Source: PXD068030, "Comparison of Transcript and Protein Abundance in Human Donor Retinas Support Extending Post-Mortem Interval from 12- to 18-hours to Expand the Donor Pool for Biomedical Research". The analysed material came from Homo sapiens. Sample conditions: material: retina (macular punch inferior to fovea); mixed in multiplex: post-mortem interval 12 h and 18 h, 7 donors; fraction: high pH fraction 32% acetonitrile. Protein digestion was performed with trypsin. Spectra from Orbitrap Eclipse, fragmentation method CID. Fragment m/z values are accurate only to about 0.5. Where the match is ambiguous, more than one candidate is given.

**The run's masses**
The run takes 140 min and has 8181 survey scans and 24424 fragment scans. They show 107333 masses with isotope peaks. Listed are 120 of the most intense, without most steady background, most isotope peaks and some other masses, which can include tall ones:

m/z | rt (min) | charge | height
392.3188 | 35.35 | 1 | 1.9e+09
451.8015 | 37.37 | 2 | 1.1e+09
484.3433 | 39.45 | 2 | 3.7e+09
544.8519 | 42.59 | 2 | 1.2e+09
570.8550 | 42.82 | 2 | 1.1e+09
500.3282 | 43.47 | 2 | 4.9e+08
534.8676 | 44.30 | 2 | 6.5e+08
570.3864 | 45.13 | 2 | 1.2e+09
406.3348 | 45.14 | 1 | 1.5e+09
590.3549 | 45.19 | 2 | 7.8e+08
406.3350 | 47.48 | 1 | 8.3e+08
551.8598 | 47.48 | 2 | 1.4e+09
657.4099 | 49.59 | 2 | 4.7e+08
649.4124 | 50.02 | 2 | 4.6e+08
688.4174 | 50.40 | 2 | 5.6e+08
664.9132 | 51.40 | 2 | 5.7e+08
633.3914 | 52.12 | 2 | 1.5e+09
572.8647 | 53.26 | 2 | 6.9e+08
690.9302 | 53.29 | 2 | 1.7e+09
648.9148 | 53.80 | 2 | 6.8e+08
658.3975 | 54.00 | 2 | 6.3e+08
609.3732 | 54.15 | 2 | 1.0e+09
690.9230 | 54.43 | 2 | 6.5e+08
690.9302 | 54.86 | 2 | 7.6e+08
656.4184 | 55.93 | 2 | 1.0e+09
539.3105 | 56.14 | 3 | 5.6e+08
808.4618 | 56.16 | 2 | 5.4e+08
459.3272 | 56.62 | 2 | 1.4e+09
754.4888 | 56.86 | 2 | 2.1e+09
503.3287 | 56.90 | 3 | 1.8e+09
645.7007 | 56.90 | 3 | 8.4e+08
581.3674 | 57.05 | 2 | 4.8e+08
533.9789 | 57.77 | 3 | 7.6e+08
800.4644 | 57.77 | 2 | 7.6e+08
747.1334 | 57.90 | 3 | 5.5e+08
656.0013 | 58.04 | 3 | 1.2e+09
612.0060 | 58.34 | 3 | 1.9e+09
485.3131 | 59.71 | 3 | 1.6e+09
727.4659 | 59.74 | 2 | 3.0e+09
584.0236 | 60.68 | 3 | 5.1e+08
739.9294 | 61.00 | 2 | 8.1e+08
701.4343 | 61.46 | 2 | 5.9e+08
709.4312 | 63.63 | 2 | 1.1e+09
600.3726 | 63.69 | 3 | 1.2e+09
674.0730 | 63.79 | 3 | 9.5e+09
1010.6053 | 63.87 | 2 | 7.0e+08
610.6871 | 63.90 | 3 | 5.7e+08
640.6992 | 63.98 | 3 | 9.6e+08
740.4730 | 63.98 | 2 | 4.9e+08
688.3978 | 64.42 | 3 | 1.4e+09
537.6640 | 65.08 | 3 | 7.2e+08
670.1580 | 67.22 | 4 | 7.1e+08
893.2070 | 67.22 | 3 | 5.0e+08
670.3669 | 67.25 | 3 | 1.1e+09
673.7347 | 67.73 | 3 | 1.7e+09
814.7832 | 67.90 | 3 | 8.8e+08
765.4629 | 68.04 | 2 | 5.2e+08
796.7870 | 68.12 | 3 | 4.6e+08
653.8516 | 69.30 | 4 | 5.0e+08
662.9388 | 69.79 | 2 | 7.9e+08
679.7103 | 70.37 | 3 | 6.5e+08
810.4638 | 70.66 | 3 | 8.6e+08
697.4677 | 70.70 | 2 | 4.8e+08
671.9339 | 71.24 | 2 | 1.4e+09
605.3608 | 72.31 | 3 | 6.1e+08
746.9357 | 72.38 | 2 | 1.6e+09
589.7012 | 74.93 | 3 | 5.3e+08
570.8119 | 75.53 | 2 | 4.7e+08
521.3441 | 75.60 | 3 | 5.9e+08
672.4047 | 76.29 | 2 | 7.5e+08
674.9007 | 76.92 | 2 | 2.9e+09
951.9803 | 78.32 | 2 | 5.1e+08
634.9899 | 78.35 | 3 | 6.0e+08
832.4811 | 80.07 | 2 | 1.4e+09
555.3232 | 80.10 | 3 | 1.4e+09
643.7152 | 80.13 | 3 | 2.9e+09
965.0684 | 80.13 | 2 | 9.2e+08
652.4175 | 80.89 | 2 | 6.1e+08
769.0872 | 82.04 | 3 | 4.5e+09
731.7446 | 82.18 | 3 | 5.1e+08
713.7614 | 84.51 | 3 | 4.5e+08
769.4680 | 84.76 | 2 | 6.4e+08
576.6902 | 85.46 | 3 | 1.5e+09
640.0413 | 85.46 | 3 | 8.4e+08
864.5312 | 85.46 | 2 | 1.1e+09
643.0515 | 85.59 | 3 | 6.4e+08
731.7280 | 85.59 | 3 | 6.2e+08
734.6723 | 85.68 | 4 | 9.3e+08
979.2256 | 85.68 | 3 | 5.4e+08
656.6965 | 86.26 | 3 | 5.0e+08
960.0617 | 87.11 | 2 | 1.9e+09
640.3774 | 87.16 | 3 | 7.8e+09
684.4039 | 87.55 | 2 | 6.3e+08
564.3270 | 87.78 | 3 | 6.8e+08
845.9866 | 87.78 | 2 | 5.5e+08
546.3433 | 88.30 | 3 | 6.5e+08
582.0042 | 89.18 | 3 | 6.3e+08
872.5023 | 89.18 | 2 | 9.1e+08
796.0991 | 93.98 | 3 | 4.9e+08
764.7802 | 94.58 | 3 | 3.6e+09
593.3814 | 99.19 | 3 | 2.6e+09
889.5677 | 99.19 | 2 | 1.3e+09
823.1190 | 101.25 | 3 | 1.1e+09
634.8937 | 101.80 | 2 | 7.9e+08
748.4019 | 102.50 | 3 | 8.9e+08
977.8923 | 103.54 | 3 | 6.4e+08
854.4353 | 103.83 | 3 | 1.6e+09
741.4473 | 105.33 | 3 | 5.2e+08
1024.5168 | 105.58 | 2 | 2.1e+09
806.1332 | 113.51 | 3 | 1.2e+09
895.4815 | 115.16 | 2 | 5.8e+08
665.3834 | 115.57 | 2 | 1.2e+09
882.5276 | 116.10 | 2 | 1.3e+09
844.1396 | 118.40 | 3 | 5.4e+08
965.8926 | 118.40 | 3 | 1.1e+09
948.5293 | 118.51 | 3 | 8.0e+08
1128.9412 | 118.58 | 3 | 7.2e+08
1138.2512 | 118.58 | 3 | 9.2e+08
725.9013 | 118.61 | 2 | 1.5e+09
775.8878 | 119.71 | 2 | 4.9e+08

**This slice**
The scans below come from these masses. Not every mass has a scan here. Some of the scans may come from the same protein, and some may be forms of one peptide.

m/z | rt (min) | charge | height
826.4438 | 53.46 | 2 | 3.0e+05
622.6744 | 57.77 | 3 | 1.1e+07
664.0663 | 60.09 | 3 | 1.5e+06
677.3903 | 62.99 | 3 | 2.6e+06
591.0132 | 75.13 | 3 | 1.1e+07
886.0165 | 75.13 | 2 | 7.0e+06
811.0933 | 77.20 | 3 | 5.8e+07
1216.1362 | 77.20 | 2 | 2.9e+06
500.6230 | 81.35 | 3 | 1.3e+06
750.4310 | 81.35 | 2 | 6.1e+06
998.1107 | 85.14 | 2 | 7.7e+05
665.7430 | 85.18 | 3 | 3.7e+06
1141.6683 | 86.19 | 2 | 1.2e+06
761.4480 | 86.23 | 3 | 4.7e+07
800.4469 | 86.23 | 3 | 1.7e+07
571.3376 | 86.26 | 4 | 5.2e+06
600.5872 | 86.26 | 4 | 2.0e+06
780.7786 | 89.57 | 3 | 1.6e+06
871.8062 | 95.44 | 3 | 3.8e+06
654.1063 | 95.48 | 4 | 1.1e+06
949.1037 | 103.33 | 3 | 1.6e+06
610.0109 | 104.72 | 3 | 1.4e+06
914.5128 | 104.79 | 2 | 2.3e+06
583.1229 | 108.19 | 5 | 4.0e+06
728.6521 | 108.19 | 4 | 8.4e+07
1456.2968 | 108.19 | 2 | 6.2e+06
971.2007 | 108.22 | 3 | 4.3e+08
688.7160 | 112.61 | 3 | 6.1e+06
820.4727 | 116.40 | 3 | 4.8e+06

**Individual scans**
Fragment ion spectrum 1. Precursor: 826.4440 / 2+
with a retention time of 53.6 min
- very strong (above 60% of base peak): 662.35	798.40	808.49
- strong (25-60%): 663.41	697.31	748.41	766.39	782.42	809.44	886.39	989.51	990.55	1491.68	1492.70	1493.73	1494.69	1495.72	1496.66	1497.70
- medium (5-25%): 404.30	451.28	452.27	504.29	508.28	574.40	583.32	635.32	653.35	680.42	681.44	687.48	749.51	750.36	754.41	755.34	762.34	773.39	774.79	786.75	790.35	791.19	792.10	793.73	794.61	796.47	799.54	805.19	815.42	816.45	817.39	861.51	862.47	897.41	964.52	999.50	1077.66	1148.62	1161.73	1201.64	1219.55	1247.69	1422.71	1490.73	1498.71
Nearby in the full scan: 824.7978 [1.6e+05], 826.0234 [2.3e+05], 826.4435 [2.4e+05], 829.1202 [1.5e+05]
Suggested sequence: (tmtpro)-GSGFIMC(cam)SGK(tmtpro), very likely
Protein: E3 ubiquitin-protein ligase RNF220 (RNF220, Q5VTB9)
Fragment ions: {"y1": 451.28, "y2": 508.28, "y4": 755.34, "y5": 886.39, "y6": 999.50, "b4": 653.35, "b5": 766.39, "b6": 897.41, "b9": 1201.64, "b4-H2O": 635.32, "b5-H2O": 748.41, "b5-H2O M+1": 749.51}

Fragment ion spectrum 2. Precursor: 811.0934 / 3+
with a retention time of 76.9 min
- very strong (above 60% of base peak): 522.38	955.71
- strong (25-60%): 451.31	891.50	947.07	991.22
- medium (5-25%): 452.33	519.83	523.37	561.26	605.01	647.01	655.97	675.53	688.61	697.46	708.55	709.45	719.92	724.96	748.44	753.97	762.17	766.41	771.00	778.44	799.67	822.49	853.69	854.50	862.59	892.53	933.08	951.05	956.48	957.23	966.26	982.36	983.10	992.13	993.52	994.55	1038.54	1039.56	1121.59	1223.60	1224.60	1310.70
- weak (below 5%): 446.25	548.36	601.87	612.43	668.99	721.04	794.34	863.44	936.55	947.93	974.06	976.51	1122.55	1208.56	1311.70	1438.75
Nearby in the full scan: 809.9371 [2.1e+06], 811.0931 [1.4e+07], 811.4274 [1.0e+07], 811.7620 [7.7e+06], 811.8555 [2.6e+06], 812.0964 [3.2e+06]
Suggested sequence: (tmtpro)-PDNFIFGQSGAGNNWAK(tmtpro), near certain
Protein: Tubulin beta-3 chain (TUBB3, Q13509)
Fragment ions: {"y1": 451.31, "y2": 522.38, "y3": 708.55, "y4": 822.49, "y5": 936.55, "y6": 993.52, "y8": 1121.59, "y8++": 561.26, "y9": 1208.56, "y9++": 605.01, "y10++": 668.99, "y11++": 697.46, "y12++": 771.00, "b4": 778.44, "b5": 891.50, "b6": 1038.54, "b6++": 519.83, "b8": 1223.60, "b8++": 612.43, "b9": 1310.70, "b9++": 655.97, "b11": 1438.75, "b11++": 719.92, "b12++": 748.44, "b14++": 862.59, "b15++": 955.71, "b16++": 991.22, "y6-NH3": 976.51, "b9-H2O++": 647.01, "b10-H2O++": 675.53, "b14-H2O++": 853.69, "y1 M+1": 452.33, "y2 M+1": 523.37, "y3 M+1": 709.45, "b5 M+1": 892.53, "y6 M+1": 994.55, "b6 M+1": 1039.56, "y8 M+1": 1122.55, "b8 M+1": 1224.60, "b9 M+1": 1311.70}

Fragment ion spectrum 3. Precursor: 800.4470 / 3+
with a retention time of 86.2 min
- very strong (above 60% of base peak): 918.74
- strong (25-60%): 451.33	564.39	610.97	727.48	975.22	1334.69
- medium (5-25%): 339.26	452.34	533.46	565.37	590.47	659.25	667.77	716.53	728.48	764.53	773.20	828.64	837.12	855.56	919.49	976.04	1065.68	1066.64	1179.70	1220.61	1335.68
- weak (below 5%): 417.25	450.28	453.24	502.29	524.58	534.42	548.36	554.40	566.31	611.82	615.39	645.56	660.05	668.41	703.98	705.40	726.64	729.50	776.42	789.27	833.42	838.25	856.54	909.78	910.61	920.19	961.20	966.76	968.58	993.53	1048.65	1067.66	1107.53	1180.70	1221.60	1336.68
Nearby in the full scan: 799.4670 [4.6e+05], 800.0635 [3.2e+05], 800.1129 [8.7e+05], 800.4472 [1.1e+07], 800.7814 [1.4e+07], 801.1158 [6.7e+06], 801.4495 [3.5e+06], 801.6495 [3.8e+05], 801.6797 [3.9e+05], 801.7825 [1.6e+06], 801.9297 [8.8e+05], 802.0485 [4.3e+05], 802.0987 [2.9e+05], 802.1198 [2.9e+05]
Suggested sequence: (tmtpro)-ALTDAGC(cam)NLNPLQYIK(tmtpro), near certain
Protein: Sec1 family domain-containing protein 1 (SCFD1, Q8WVM8)
Fragment ions: {"y1": 451.33, "y2": 564.39, "y3": 727.48, "y4": 855.56, "y5": 968.58, "y6": 1065.68, "y6++": 533.46, "y7": 1179.70, "b4": 705.40, "b5": 776.42, "b6": 833.42, "b7": 993.53, "b8": 1107.53, "b8++": 554.40, "b9": 1220.61, "b9++": 610.97, "b10": 1334.69, "b11++": 716.53, "b12++": 773.20, "b13++": 837.12, "b14++": 918.74, "b15++": 975.22, "y6-NH3": 1048.65, "b3 or y7++": 590.47, "y1 M+1": 452.34, "y2 M+1": 565.37, "y3 M+1": 728.48, "y4 M+1": 856.54, "y6 M+1": 1066.64, "y7 M+1": 1180.70, "b9 M+1": 1221.60, "b10 M+1": 1335.68}

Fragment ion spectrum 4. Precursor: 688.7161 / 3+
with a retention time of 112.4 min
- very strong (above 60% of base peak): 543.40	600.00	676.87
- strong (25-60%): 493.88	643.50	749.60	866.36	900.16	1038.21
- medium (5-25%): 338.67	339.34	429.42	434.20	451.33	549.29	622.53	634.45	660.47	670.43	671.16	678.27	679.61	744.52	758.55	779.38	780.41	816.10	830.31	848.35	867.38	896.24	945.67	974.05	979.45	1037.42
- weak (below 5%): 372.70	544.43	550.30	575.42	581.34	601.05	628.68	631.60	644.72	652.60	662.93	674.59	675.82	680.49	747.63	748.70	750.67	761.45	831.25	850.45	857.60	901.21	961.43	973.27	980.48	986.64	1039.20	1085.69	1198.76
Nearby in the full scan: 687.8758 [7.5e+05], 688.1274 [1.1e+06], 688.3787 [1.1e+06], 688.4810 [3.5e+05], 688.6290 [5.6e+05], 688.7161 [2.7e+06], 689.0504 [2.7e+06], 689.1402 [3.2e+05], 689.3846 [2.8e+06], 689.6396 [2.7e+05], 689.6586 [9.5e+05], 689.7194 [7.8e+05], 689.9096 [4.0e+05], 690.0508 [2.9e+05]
Suggested sequence: (tmtpro)-ILAAAIEVLSTEDC(cam)VR, near certain
Protein: Probable proline--tRNA ligase, mitochondrial (PARS2, Q7L3T8)
Fragment ions: {"y3": 434.20, "y4": 549.29, "y5": 678.27, "y6": 779.38, "y7": 866.36, "y8": 979.45, "b5": 744.52, "b6": 857.60, "b6++": 429.42, "b7": 986.64, "b7++": 493.88, "b8": 1085.69, "b8++": 543.40, "b9": 1198.76, "b9++": 600.00, "b10++": 643.50, "b13++": 816.10, "b14++": 896.24, "b15++": 945.67, "y7-H2O": 848.35, "y8-H2O": 961.43, "b10-H2O++": 634.45, "b12-H2O++": 749.60, "y4 M+1": 550.30, "y6 M+1": 780.41, "y7 M+1": 867.38, "y8 M+1": 980.48}

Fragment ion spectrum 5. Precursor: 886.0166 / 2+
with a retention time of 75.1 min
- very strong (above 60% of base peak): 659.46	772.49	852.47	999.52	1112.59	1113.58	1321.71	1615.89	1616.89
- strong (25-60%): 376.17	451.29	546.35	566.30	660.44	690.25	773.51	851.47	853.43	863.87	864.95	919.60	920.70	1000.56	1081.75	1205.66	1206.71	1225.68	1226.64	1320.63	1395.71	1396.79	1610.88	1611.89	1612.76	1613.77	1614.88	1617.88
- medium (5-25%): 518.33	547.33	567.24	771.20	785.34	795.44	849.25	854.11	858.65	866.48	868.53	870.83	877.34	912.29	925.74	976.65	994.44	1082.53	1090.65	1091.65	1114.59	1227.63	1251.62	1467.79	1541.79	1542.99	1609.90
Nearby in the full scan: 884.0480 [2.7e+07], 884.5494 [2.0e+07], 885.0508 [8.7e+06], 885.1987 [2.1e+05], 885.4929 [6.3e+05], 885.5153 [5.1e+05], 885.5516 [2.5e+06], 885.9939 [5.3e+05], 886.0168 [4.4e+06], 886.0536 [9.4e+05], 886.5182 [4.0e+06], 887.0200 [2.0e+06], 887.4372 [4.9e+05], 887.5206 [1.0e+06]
Suggested sequence: (tmtpro)-AGLILFGNDDK(tmtpro), near certain
Protein: Cytosolic 10-formyltetrahydrofolate dehydrogenase (ALDH1L1, O75891)
Fragment ions: {"y1": 451.29, "y2": 566.30, "y4": 795.44, "y5": 852.47, "y6": 999.52, "y7": 1112.59, "y8": 1225.68, "y10": 1395.71, "b1": 376.17, "b3": 546.35, "b4": 659.46, "b5": 772.49, "b6": 919.60, "b7": 976.65, "b8": 1090.65, "b9": 1205.66, "b10": 1320.63, "a3": 518.33, "precursor-H2O++": 877.34, "b3 M+1": 547.33, "y2 M+1": 567.24, "b4 M+1": 660.44, "b5 M+1": 773.51, "y5 M+1": 853.43, "y6 M+1": 1000.56, "y7 M+1": 1113.58, "y8 M+1": 1226.64, "y10 M+1": 1396.79}

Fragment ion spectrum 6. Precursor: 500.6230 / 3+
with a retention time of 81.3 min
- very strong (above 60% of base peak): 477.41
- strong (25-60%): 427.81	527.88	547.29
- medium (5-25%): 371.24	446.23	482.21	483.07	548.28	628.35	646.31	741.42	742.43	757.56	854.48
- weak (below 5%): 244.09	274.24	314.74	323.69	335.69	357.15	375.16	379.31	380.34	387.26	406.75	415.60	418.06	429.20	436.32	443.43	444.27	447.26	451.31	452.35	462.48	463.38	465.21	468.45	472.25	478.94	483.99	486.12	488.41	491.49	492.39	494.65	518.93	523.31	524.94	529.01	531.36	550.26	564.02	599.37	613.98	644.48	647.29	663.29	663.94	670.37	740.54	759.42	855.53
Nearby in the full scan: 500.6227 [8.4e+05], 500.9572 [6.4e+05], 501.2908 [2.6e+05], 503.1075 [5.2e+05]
Suggested sequence: (tmtpro)-AFFALVTN(deam)GVR, very likely
Protein: 5'-AMP-activated protein kinase subunit gamma-1 (PRKAG1, P54619)
Fragment ions: {"y4": 446.23, "y5": 547.29, "y6": 646.31, "y6++": 323.69, "y7": 759.42, "y7++": 380.34, "b3": 670.37, "b4": 741.42, "b5": 854.48, "b5++": 427.81, "b6++": 477.41, "b7++": 527.88, "b9++": 613.98, "y6-H2O": 628.35, "y7-H2O++ or b4++": 371.24, "y4 M+1": 447.26, "y5 M+1": 548.28, "y6 M+1": 647.29, "b5 M+1": 855.53}

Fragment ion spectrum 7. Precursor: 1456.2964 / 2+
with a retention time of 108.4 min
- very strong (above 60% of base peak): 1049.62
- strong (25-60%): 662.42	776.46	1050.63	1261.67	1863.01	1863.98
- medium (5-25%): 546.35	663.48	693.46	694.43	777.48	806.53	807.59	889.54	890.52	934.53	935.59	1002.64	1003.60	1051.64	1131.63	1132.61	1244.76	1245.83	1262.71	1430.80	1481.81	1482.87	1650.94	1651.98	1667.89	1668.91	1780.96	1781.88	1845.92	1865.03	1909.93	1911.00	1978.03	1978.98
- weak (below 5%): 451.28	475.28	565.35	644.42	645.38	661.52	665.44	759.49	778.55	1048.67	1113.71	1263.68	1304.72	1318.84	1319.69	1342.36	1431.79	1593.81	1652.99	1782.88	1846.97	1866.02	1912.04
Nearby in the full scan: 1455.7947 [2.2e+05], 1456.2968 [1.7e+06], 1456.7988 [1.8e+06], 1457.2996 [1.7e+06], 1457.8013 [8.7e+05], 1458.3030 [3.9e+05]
Suggested sequence: (tmtpro)-GLAFIQDPDGYWIEILNPNK(tmtpro), near certain
Protein: Lactoylglutathione lyase (GLO1, Q04760)
Fragment ions: {"y1": 451.28, "y2": 565.35, "y3": 662.42, "y4": 776.46, "y5": 889.54, "y6": 1002.64, "y7": 1131.63, "y8": 1244.76, "y9": 1430.80, "y10": 1593.81, "y11": 1650.94, "y13": 1863.01, "y14": 1978.03, "b2": 475.28, "b3": 546.35, "b4": 693.46, "b5": 806.53, "b6": 934.53, "b7": 1049.62, "b9": 1261.67, "b10": 1318.84, "b11": 1481.81, "b12": 1667.89, "b13": 1780.96, "b14": 1909.93, "y3-H2O": 644.42, "y3-NH3": 645.38, "y4-NH3": 759.49, "y7-H2O": 1113.71, "y13-NH3": 1845.92, "a4": 665.44, "y3 M+1": 663.48, "b4 M+1": 694.43, "y4 M+1": 777.48, "b5 M+1": 807.59, "y5 M+1": 890.52, "b6 M+1": 935.59, "b7 M+1": 1050.63, "y7 M+1": 1132.61, "y8 M+1": 1245.83, "b9 M+1": 1262.71, "y9 M+1": 1431.79, "b11 M+1": 1482.87, "y11 M+1": 1651.98, "b12 M+1": 1668.91, "b13 M+1": 1781.88, "y13-NH3 M+1": 1846.97, "y13 M+1": 1863.98, "b14 M+1": 1911.00}

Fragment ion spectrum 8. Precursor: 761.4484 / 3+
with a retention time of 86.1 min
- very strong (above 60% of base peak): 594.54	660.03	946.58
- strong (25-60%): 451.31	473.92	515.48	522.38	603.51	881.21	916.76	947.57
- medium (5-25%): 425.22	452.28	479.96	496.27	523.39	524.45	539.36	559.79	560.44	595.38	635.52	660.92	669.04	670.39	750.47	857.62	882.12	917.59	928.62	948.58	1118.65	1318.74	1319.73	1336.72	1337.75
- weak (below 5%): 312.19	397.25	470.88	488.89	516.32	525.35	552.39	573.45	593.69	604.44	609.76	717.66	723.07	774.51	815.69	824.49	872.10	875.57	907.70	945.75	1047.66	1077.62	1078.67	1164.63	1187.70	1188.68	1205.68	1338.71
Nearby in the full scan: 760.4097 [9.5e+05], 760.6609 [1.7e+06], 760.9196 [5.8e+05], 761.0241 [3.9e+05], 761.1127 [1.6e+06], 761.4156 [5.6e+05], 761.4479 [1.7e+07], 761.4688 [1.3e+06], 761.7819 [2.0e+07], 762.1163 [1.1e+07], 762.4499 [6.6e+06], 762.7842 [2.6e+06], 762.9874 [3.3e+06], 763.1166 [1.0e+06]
Suggested sequence: (tmtpro)-ISGLVTTAASMPVDIAK(tmtpro), near certain
Protein: Mitochondrial 2-oxoglutarate/malate carrier protein (SLC25A11, Q02978)
Fragment ions: {"y1": 451.31, "y2": 522.38, "y3": 635.52, "y4": 750.47, "y5++": 425.22, "y6": 946.58, "y6++": 473.92, "y7": 1077.62, "y7++": 539.36, "y8": 1164.63, "b5": 774.51, "b6": 875.57, "b8": 1047.66, "b8++": 524.45, "b9": 1118.65, "b9++": 559.79, "b10": 1205.68, "b10++": 603.51, "b11": 1336.72, "b11++": 669.04, "b14++": 824.49, "b15++": 881.21, "b16++": 916.76, "y6-H2O": 928.62, "b6-H2O": 857.62, "b8-H2O++": 515.48, "b10-H2O": 1187.70, "b10-H2O++": 594.54, "b11-H2O": 1318.74, "b11-H2O++": 660.03, "b15-H2O++": 872.10, "y1 M+1": 452.28, "y2 M+1": 523.39, "y6 M+1": 947.57, "y7 M+1": 1078.67, "b10-H2O M+1": 1188.68, "b11-H2O M+1": 1319.73, "b11 M+1": 1337.75}

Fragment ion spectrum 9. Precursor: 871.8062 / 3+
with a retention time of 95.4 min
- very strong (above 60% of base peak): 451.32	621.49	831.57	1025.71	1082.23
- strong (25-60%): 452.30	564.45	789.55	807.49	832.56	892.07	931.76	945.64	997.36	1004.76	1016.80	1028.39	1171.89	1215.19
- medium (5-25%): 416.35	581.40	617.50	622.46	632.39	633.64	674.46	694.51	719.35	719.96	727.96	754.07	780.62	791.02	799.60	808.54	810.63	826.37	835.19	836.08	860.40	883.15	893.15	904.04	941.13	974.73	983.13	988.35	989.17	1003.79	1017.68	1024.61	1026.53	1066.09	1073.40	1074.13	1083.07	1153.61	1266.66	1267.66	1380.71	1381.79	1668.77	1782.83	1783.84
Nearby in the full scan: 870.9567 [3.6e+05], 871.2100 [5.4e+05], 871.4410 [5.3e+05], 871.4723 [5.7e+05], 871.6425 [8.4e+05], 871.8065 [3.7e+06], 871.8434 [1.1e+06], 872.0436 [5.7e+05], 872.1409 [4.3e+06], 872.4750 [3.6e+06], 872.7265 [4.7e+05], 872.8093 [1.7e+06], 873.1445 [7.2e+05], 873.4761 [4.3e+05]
Suggested sequence: (tmtpro)-FELLGC(cam)ELNGC(cam)ANPLGLK(tmtpro), near certain
Protein: Lactadherin (MFGE8, Q08431)
Fragment ions: {"y1": 451.32, "y2": 564.45, "y3": 621.49, "y5": 831.57, "y5++": 416.35, "y6": 945.64, "y9++": 617.50, "y10++": 674.46, "y14++": 904.04, "b2": 581.40, "b3": 694.51, "b4": 807.49, "b6": 1024.61, "b7": 1153.61, "b8": 1266.66, "b9": 1380.71, "b10++": 719.35, "b11++": 799.60, "b12": 1668.77, "b12++": 835.19, "b13": 1782.83, "b13++": 892.07, "b15++": 997.36, "b16++": 1025.71, "b17++": 1082.23, "b4-H2O": 789.55, "b13-H2O++": 883.15, "y3 M+1": 622.46, "b4 M+1": 808.54, "y5 M+1": 832.56, "b8 M+1": 1267.66, "b9 M+1": 1381.79, "b13 M+1": 1783.84}

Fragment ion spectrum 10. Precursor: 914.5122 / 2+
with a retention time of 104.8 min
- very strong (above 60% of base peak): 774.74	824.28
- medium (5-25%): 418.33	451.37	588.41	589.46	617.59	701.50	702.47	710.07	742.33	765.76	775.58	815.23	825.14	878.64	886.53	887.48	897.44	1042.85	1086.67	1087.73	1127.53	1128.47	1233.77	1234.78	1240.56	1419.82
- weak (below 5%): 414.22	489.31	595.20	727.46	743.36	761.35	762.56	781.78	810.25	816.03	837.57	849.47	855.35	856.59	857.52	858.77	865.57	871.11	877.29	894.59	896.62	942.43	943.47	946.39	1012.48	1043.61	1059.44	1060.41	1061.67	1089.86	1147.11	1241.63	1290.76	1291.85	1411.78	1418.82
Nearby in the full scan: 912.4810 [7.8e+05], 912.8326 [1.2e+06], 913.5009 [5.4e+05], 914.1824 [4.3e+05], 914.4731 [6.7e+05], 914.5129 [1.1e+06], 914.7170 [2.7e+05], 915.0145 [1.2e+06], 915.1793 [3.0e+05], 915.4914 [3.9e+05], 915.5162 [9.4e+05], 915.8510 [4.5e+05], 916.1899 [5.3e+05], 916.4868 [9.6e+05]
Suggested sequence: (tmtpro)-IAVIGQSLFGQEVY, near certain
Protein: Cytosolic 10-formyltetrahydrofolate dehydrogenase (ALDH1L1, O75891)
Fragment ions: {"y5": 595.20, "y6": 742.33, "y7": 855.35, "y8": 942.43, "y10": 1127.53, "y11": 1240.56, "b1": 418.33, "b2": 489.31, "b3": 588.41, "b4": 701.50, "b6": 886.53, "b8": 1086.67, "b9": 1233.77, "b10": 1290.76, "b11": 1418.82, "b3 M+1": 589.46, "b4 M+1": 702.47, "y6 M+1": 743.36, "b8 M+1": 1087.73, "b9 M+1": 1234.78, "y11 M+1": 1241.63}

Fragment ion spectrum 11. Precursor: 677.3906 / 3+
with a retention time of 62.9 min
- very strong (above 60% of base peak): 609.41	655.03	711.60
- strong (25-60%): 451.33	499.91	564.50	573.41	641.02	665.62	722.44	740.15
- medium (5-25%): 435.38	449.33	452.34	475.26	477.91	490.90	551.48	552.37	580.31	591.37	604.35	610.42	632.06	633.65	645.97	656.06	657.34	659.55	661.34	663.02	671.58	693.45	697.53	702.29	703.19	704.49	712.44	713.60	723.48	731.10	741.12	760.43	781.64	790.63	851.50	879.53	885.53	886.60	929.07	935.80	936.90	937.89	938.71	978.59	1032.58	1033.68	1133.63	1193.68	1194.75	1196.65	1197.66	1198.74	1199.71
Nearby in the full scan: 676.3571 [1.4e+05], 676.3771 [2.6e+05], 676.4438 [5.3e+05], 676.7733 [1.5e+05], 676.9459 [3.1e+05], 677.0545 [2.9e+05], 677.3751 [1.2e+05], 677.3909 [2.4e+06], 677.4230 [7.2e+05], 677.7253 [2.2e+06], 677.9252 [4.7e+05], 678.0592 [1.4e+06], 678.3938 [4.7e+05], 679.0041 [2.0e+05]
Suggested sequence: (tmtpro)-GIEVGHTFYLGTK(tmtpro), near certain
Protein: Probable proline--tRNA ligase, mitochondrial (PARS2, Q7L3T8)
Fragment ions: {"y1": 451.33, "y2": 552.37, "y3": 609.41, "y4": 722.44, "y5": 885.53, "y6": 1032.58, "y7": 1133.63, "b2": 475.26, "b3": 604.35, "b5": 760.43, "b6++": 449.33, "b7++": 499.91, "b8++": 573.41, "b9++": 655.03, "b10++": 711.60, "b11++": 740.15, "b12++": 790.63, "y3-H2O": 591.37, "y4-H2O": 704.49, "b6-H2O": 879.53, "b7-H2O++": 490.90, "b8-H2O++": 564.50, "b9-H2O++": 645.97, "b12-H2O++": 781.64, "precursor-H2O+++": 671.58, "y1 M+1": 452.34, "y3 M+1": 610.42, "y4 M+1": 723.48, "y5 M+1": 886.60, "y6 M+1": 1033.68}

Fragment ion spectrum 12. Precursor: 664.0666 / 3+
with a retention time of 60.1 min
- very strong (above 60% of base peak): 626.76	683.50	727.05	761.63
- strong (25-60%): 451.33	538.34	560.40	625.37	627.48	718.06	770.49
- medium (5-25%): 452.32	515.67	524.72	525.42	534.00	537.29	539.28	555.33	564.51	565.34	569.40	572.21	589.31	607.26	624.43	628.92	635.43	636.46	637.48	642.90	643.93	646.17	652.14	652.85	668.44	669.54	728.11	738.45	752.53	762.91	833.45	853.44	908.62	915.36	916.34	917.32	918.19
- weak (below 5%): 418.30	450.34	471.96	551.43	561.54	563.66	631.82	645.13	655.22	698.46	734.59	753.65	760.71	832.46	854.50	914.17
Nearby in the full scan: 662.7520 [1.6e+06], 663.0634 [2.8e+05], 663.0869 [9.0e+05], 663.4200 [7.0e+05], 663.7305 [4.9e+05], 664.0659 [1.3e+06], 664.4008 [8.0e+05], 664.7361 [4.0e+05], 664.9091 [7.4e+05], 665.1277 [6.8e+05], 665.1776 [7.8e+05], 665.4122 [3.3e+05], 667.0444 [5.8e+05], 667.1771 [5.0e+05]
Suggested sequence: (tmtpro)-HLLPVTTADLSSK(tmtpro), near certain
Protein: Solute carrier family 35 member E1 (SLC35E1, Q96K37)
Fragment ions: {"y1": 451.33, "y2": 538.34, "y3": 625.37, "y4": 738.45, "y5": 853.44, "b2": 555.33, "b3": 668.44, "b8++": 569.40, "b9++": 626.76, "b10++": 683.50, "b11++": 727.05, "b12++": 770.49, "b8-H2O++": 560.40, "b12-H2O++": 761.63, "y1 M+1": 452.32, "y2 M+1": 539.28, "y5 M+1": 854.50}

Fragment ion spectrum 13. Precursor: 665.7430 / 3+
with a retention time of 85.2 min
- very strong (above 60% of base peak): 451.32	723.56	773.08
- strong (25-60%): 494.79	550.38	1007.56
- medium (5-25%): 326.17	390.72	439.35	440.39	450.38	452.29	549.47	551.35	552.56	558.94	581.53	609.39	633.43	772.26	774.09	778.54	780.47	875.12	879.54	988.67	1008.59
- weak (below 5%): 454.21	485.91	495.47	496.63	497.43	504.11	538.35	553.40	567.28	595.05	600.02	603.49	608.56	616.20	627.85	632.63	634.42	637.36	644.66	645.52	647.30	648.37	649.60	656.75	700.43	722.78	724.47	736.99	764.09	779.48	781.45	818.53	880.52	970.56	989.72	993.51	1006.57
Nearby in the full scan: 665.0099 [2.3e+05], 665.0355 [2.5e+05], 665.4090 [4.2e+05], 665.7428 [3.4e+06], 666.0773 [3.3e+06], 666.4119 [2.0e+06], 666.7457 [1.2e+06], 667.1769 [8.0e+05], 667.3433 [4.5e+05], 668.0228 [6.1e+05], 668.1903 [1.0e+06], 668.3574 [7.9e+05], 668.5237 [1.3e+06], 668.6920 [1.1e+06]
Suggested sequence: (tmtpro)-GATVFVQPLDLVK(tmtpro), near certain
Protein: Mitochondrial 2-oxoglutarate/malate carrier protein (SLC25A11, Q02978)
Fragment ions: {"y1": 451.32, "y2": 550.38, "y4": 778.54, "y6": 988.67, "y6++": 494.79, "y7++": 558.94, "y8++": 608.56, "b4": 633.43, "b5": 780.47, "b6": 879.54, "b6++": 440.39, "b7": 1007.56, "b8++": 552.56, "b9++": 609.39, "b11++": 723.56, "b12++": 773.08, "y1 M+1": 452.29, "y2 M+1": 551.35, "b4 M+1": 634.42, "y4 M+1": 779.48, "b5 M+1": 781.45, "b6 M+1": 880.52, "y6 M+1": 989.72, "b7 M+1": 1008.59}

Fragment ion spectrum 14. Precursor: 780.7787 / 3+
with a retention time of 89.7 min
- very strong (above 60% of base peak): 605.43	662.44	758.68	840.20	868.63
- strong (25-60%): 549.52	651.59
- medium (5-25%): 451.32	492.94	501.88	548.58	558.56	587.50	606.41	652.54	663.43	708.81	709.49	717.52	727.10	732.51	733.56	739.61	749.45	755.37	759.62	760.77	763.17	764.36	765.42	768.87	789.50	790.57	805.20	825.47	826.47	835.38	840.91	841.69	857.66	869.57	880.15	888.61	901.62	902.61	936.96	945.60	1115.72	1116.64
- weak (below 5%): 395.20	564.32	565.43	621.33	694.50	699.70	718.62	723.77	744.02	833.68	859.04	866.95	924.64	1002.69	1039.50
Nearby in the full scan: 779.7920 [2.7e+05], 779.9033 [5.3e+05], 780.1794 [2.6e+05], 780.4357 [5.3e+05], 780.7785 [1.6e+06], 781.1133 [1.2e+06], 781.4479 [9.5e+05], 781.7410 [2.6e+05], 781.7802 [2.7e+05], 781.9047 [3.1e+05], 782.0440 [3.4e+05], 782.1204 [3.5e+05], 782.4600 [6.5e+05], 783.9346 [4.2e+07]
Suggested sequence: (tmtpro)-NAQVALTIWDVYGPGK(tmtpro), near certain
Protein: Phosphatidylinositol 3-kinase catalytic subunit type 3 (PIK3C3, Q8NEB9)
Fragment ions: {"y1": 451.32, "y3": 605.43, "y4": 662.44, "y5": 825.47, "y6": 924.64, "y7": 1039.50, "b4": 717.52, "b6": 901.62, "b7": 1002.69, "b8": 1115.72, "b8++": 558.56, "b9++": 651.59, "b10++": 708.81, "b11++": 758.68, "b12++": 840.20, "b13++": 868.63, "b15++": 945.60, "b8-H2O++": 549.52, "b11-H2O++": 749.45, "y3 M+1": 606.41, "y4 M+1": 663.43, "y5 M+1": 826.47, "b6 M+1": 902.61, "b8 M+1": 1116.64}

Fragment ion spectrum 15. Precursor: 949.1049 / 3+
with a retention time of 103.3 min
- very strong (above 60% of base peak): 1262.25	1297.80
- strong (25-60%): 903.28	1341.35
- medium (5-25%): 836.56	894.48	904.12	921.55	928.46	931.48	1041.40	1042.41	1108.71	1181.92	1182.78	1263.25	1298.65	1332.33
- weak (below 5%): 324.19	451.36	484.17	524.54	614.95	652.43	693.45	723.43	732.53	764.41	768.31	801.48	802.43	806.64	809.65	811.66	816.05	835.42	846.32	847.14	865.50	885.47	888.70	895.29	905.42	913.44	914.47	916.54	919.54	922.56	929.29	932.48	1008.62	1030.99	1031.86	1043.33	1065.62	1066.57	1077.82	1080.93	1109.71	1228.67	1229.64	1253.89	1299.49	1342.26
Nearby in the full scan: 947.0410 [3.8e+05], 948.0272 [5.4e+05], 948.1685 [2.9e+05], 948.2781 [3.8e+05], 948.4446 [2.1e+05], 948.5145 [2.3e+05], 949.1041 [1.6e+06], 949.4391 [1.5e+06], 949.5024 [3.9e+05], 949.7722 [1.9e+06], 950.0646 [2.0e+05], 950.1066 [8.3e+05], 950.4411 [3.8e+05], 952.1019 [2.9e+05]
Suggested sequence: (tmtpro)-QFLLDSGYFSDNILC(cam)HFC(cam)ASM(ox), near certain
Protein: Mitochondrial 2-oxoglutarate/malate carrier protein (SLC25A11, Q02978)
Fragment ions: {"y3": 324.19, "y4": 484.17, "y6": 768.31, "y7": 928.46, "y8": 1041.40, "y15++": 919.54, "b3": 693.45, "b4": 806.64, "b5": 921.55, "b6": 1008.62, "b7": 1065.62, "b8": 1228.67, "b13++": 903.28, "b17++": 1181.92, "b5 M+1": 922.56, "y7 M+1": 929.29, "b7 M+1": 1066.57}

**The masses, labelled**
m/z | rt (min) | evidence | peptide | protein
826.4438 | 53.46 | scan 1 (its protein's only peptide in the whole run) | (tmtpro)-GSGFIMC(cam)SGK(tmtpro) | RNF220 (rests on one peptide)
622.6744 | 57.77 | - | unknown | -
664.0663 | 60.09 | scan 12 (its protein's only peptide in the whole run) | (tmtpro)-HLLPVTTADLSSK(tmtpro) | SLC35E1 (rests on one peptide)
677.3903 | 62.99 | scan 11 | (tmtpro)-GIEVGHTFYLGTK(tmtpro) | PARS2
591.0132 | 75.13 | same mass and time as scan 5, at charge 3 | (tmtpro)-AGLILFGNDDK(tmtpro) | ALDH1L1
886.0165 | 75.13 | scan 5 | (tmtpro)-AGLILFGNDDK(tmtpro) | ALDH1L1
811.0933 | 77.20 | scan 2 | (tmtpro)-PDNFIFGQSGAGNNWAK(tmtpro) | TUBB3
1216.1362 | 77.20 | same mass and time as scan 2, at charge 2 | (tmtpro)-PDNFIFGQSGAGNNWAK(tmtpro) | TUBB3
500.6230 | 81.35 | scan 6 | (tmtpro)-AFFALVTN(deam)GVR | PRKAG1
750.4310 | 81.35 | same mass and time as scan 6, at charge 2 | (tmtpro)-AFFALVTN(deam)GVR | PRKAG1
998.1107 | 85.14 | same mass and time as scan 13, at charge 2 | (tmtpro)-GATVFVQPLDLVK(tmtpro) | SLC25A11
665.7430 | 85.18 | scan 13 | (tmtpro)-GATVFVQPLDLVK(tmtpro) | SLC25A11
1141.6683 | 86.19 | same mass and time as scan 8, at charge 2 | (tmtpro)-ISGLVTTAASMPVDIAK(tmtpro) | SLC25A11
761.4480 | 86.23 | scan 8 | (tmtpro)-ISGLVTTAASMPVDIAK(tmtpro) | SLC25A11
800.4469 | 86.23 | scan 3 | (tmtpro)-ALTDAGC(cam)NLNPLQYIK(tmtpro) | SCFD1
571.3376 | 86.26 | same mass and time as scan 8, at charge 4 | (tmtpro)-ISGLVTTAASMPVDIAK(tmtpro) | SLC25A11
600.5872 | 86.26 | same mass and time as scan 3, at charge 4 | (tmtpro)-ALTDAGC(cam)NLNPLQYIK(tmtpro) | SCFD1
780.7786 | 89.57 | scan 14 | (tmtpro)-NAQVALTIWDVYGPGK(tmtpro) | PIK3C3
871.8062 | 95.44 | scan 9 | (tmtpro)-FELLGC(cam)ELNGC(cam)ANPLGLK(tmtpro) | MFGE8
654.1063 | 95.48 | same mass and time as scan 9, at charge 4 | (tmtpro)-FELLGC(cam)ELNGC(cam)ANPLGLK(tmtpro) | MFGE8
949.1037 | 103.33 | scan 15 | (tmtpro)-QFLLDSGYFSDNILC(cam)HFC(cam)ASM(ox) | SLC25A11
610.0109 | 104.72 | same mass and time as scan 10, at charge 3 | (tmtpro)-IAVIGQSLFGQEVY | ALDH1L1
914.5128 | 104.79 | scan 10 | (tmtpro)-IAVIGQSLFGQEVY | ALDH1L1
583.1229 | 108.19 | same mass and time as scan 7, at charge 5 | (tmtpro)-GLAFIQDPDGYWIEILNPNK(tmtpro) | GLO1
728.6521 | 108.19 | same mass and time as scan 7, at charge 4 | (tmtpro)-GLAFIQDPDGYWIEILNPNK(tmtpro) | GLO1
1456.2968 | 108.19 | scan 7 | (tmtpro)-GLAFIQDPDGYWIEILNPNK(tmtpro) | GLO1
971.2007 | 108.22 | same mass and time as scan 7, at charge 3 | (tmtpro)-GLAFIQDPDGYWIEILNPNK(tmtpro) | GLO1
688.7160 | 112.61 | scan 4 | (tmtpro)-ILAAAIEVLSTEDC(cam)VR | PARS2
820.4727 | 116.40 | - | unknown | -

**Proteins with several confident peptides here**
- Scans 4 and 11: 2 peptides of Probable proline--tRNA ligase, mitochondrial (PARS2, Q7L3T8). These scans cover residues 304-316 and 347-362 of its 475 residues.
- Scans 5 and 10: 2 peptides of Cytosolic 10-formyltetrahydrofolate dehydrogenase (ALDH1L1, O75891). These scans cover residues 3-16 and 275-285 of its 902 residues.
- Scans 8, 13 and 15: 3 peptides of Mitochondrial 2-oxoglutarate/malate carrier protein (SLC25A11, Q02978). These scans cover residues 34-46 and 207-244 of its 314 residues.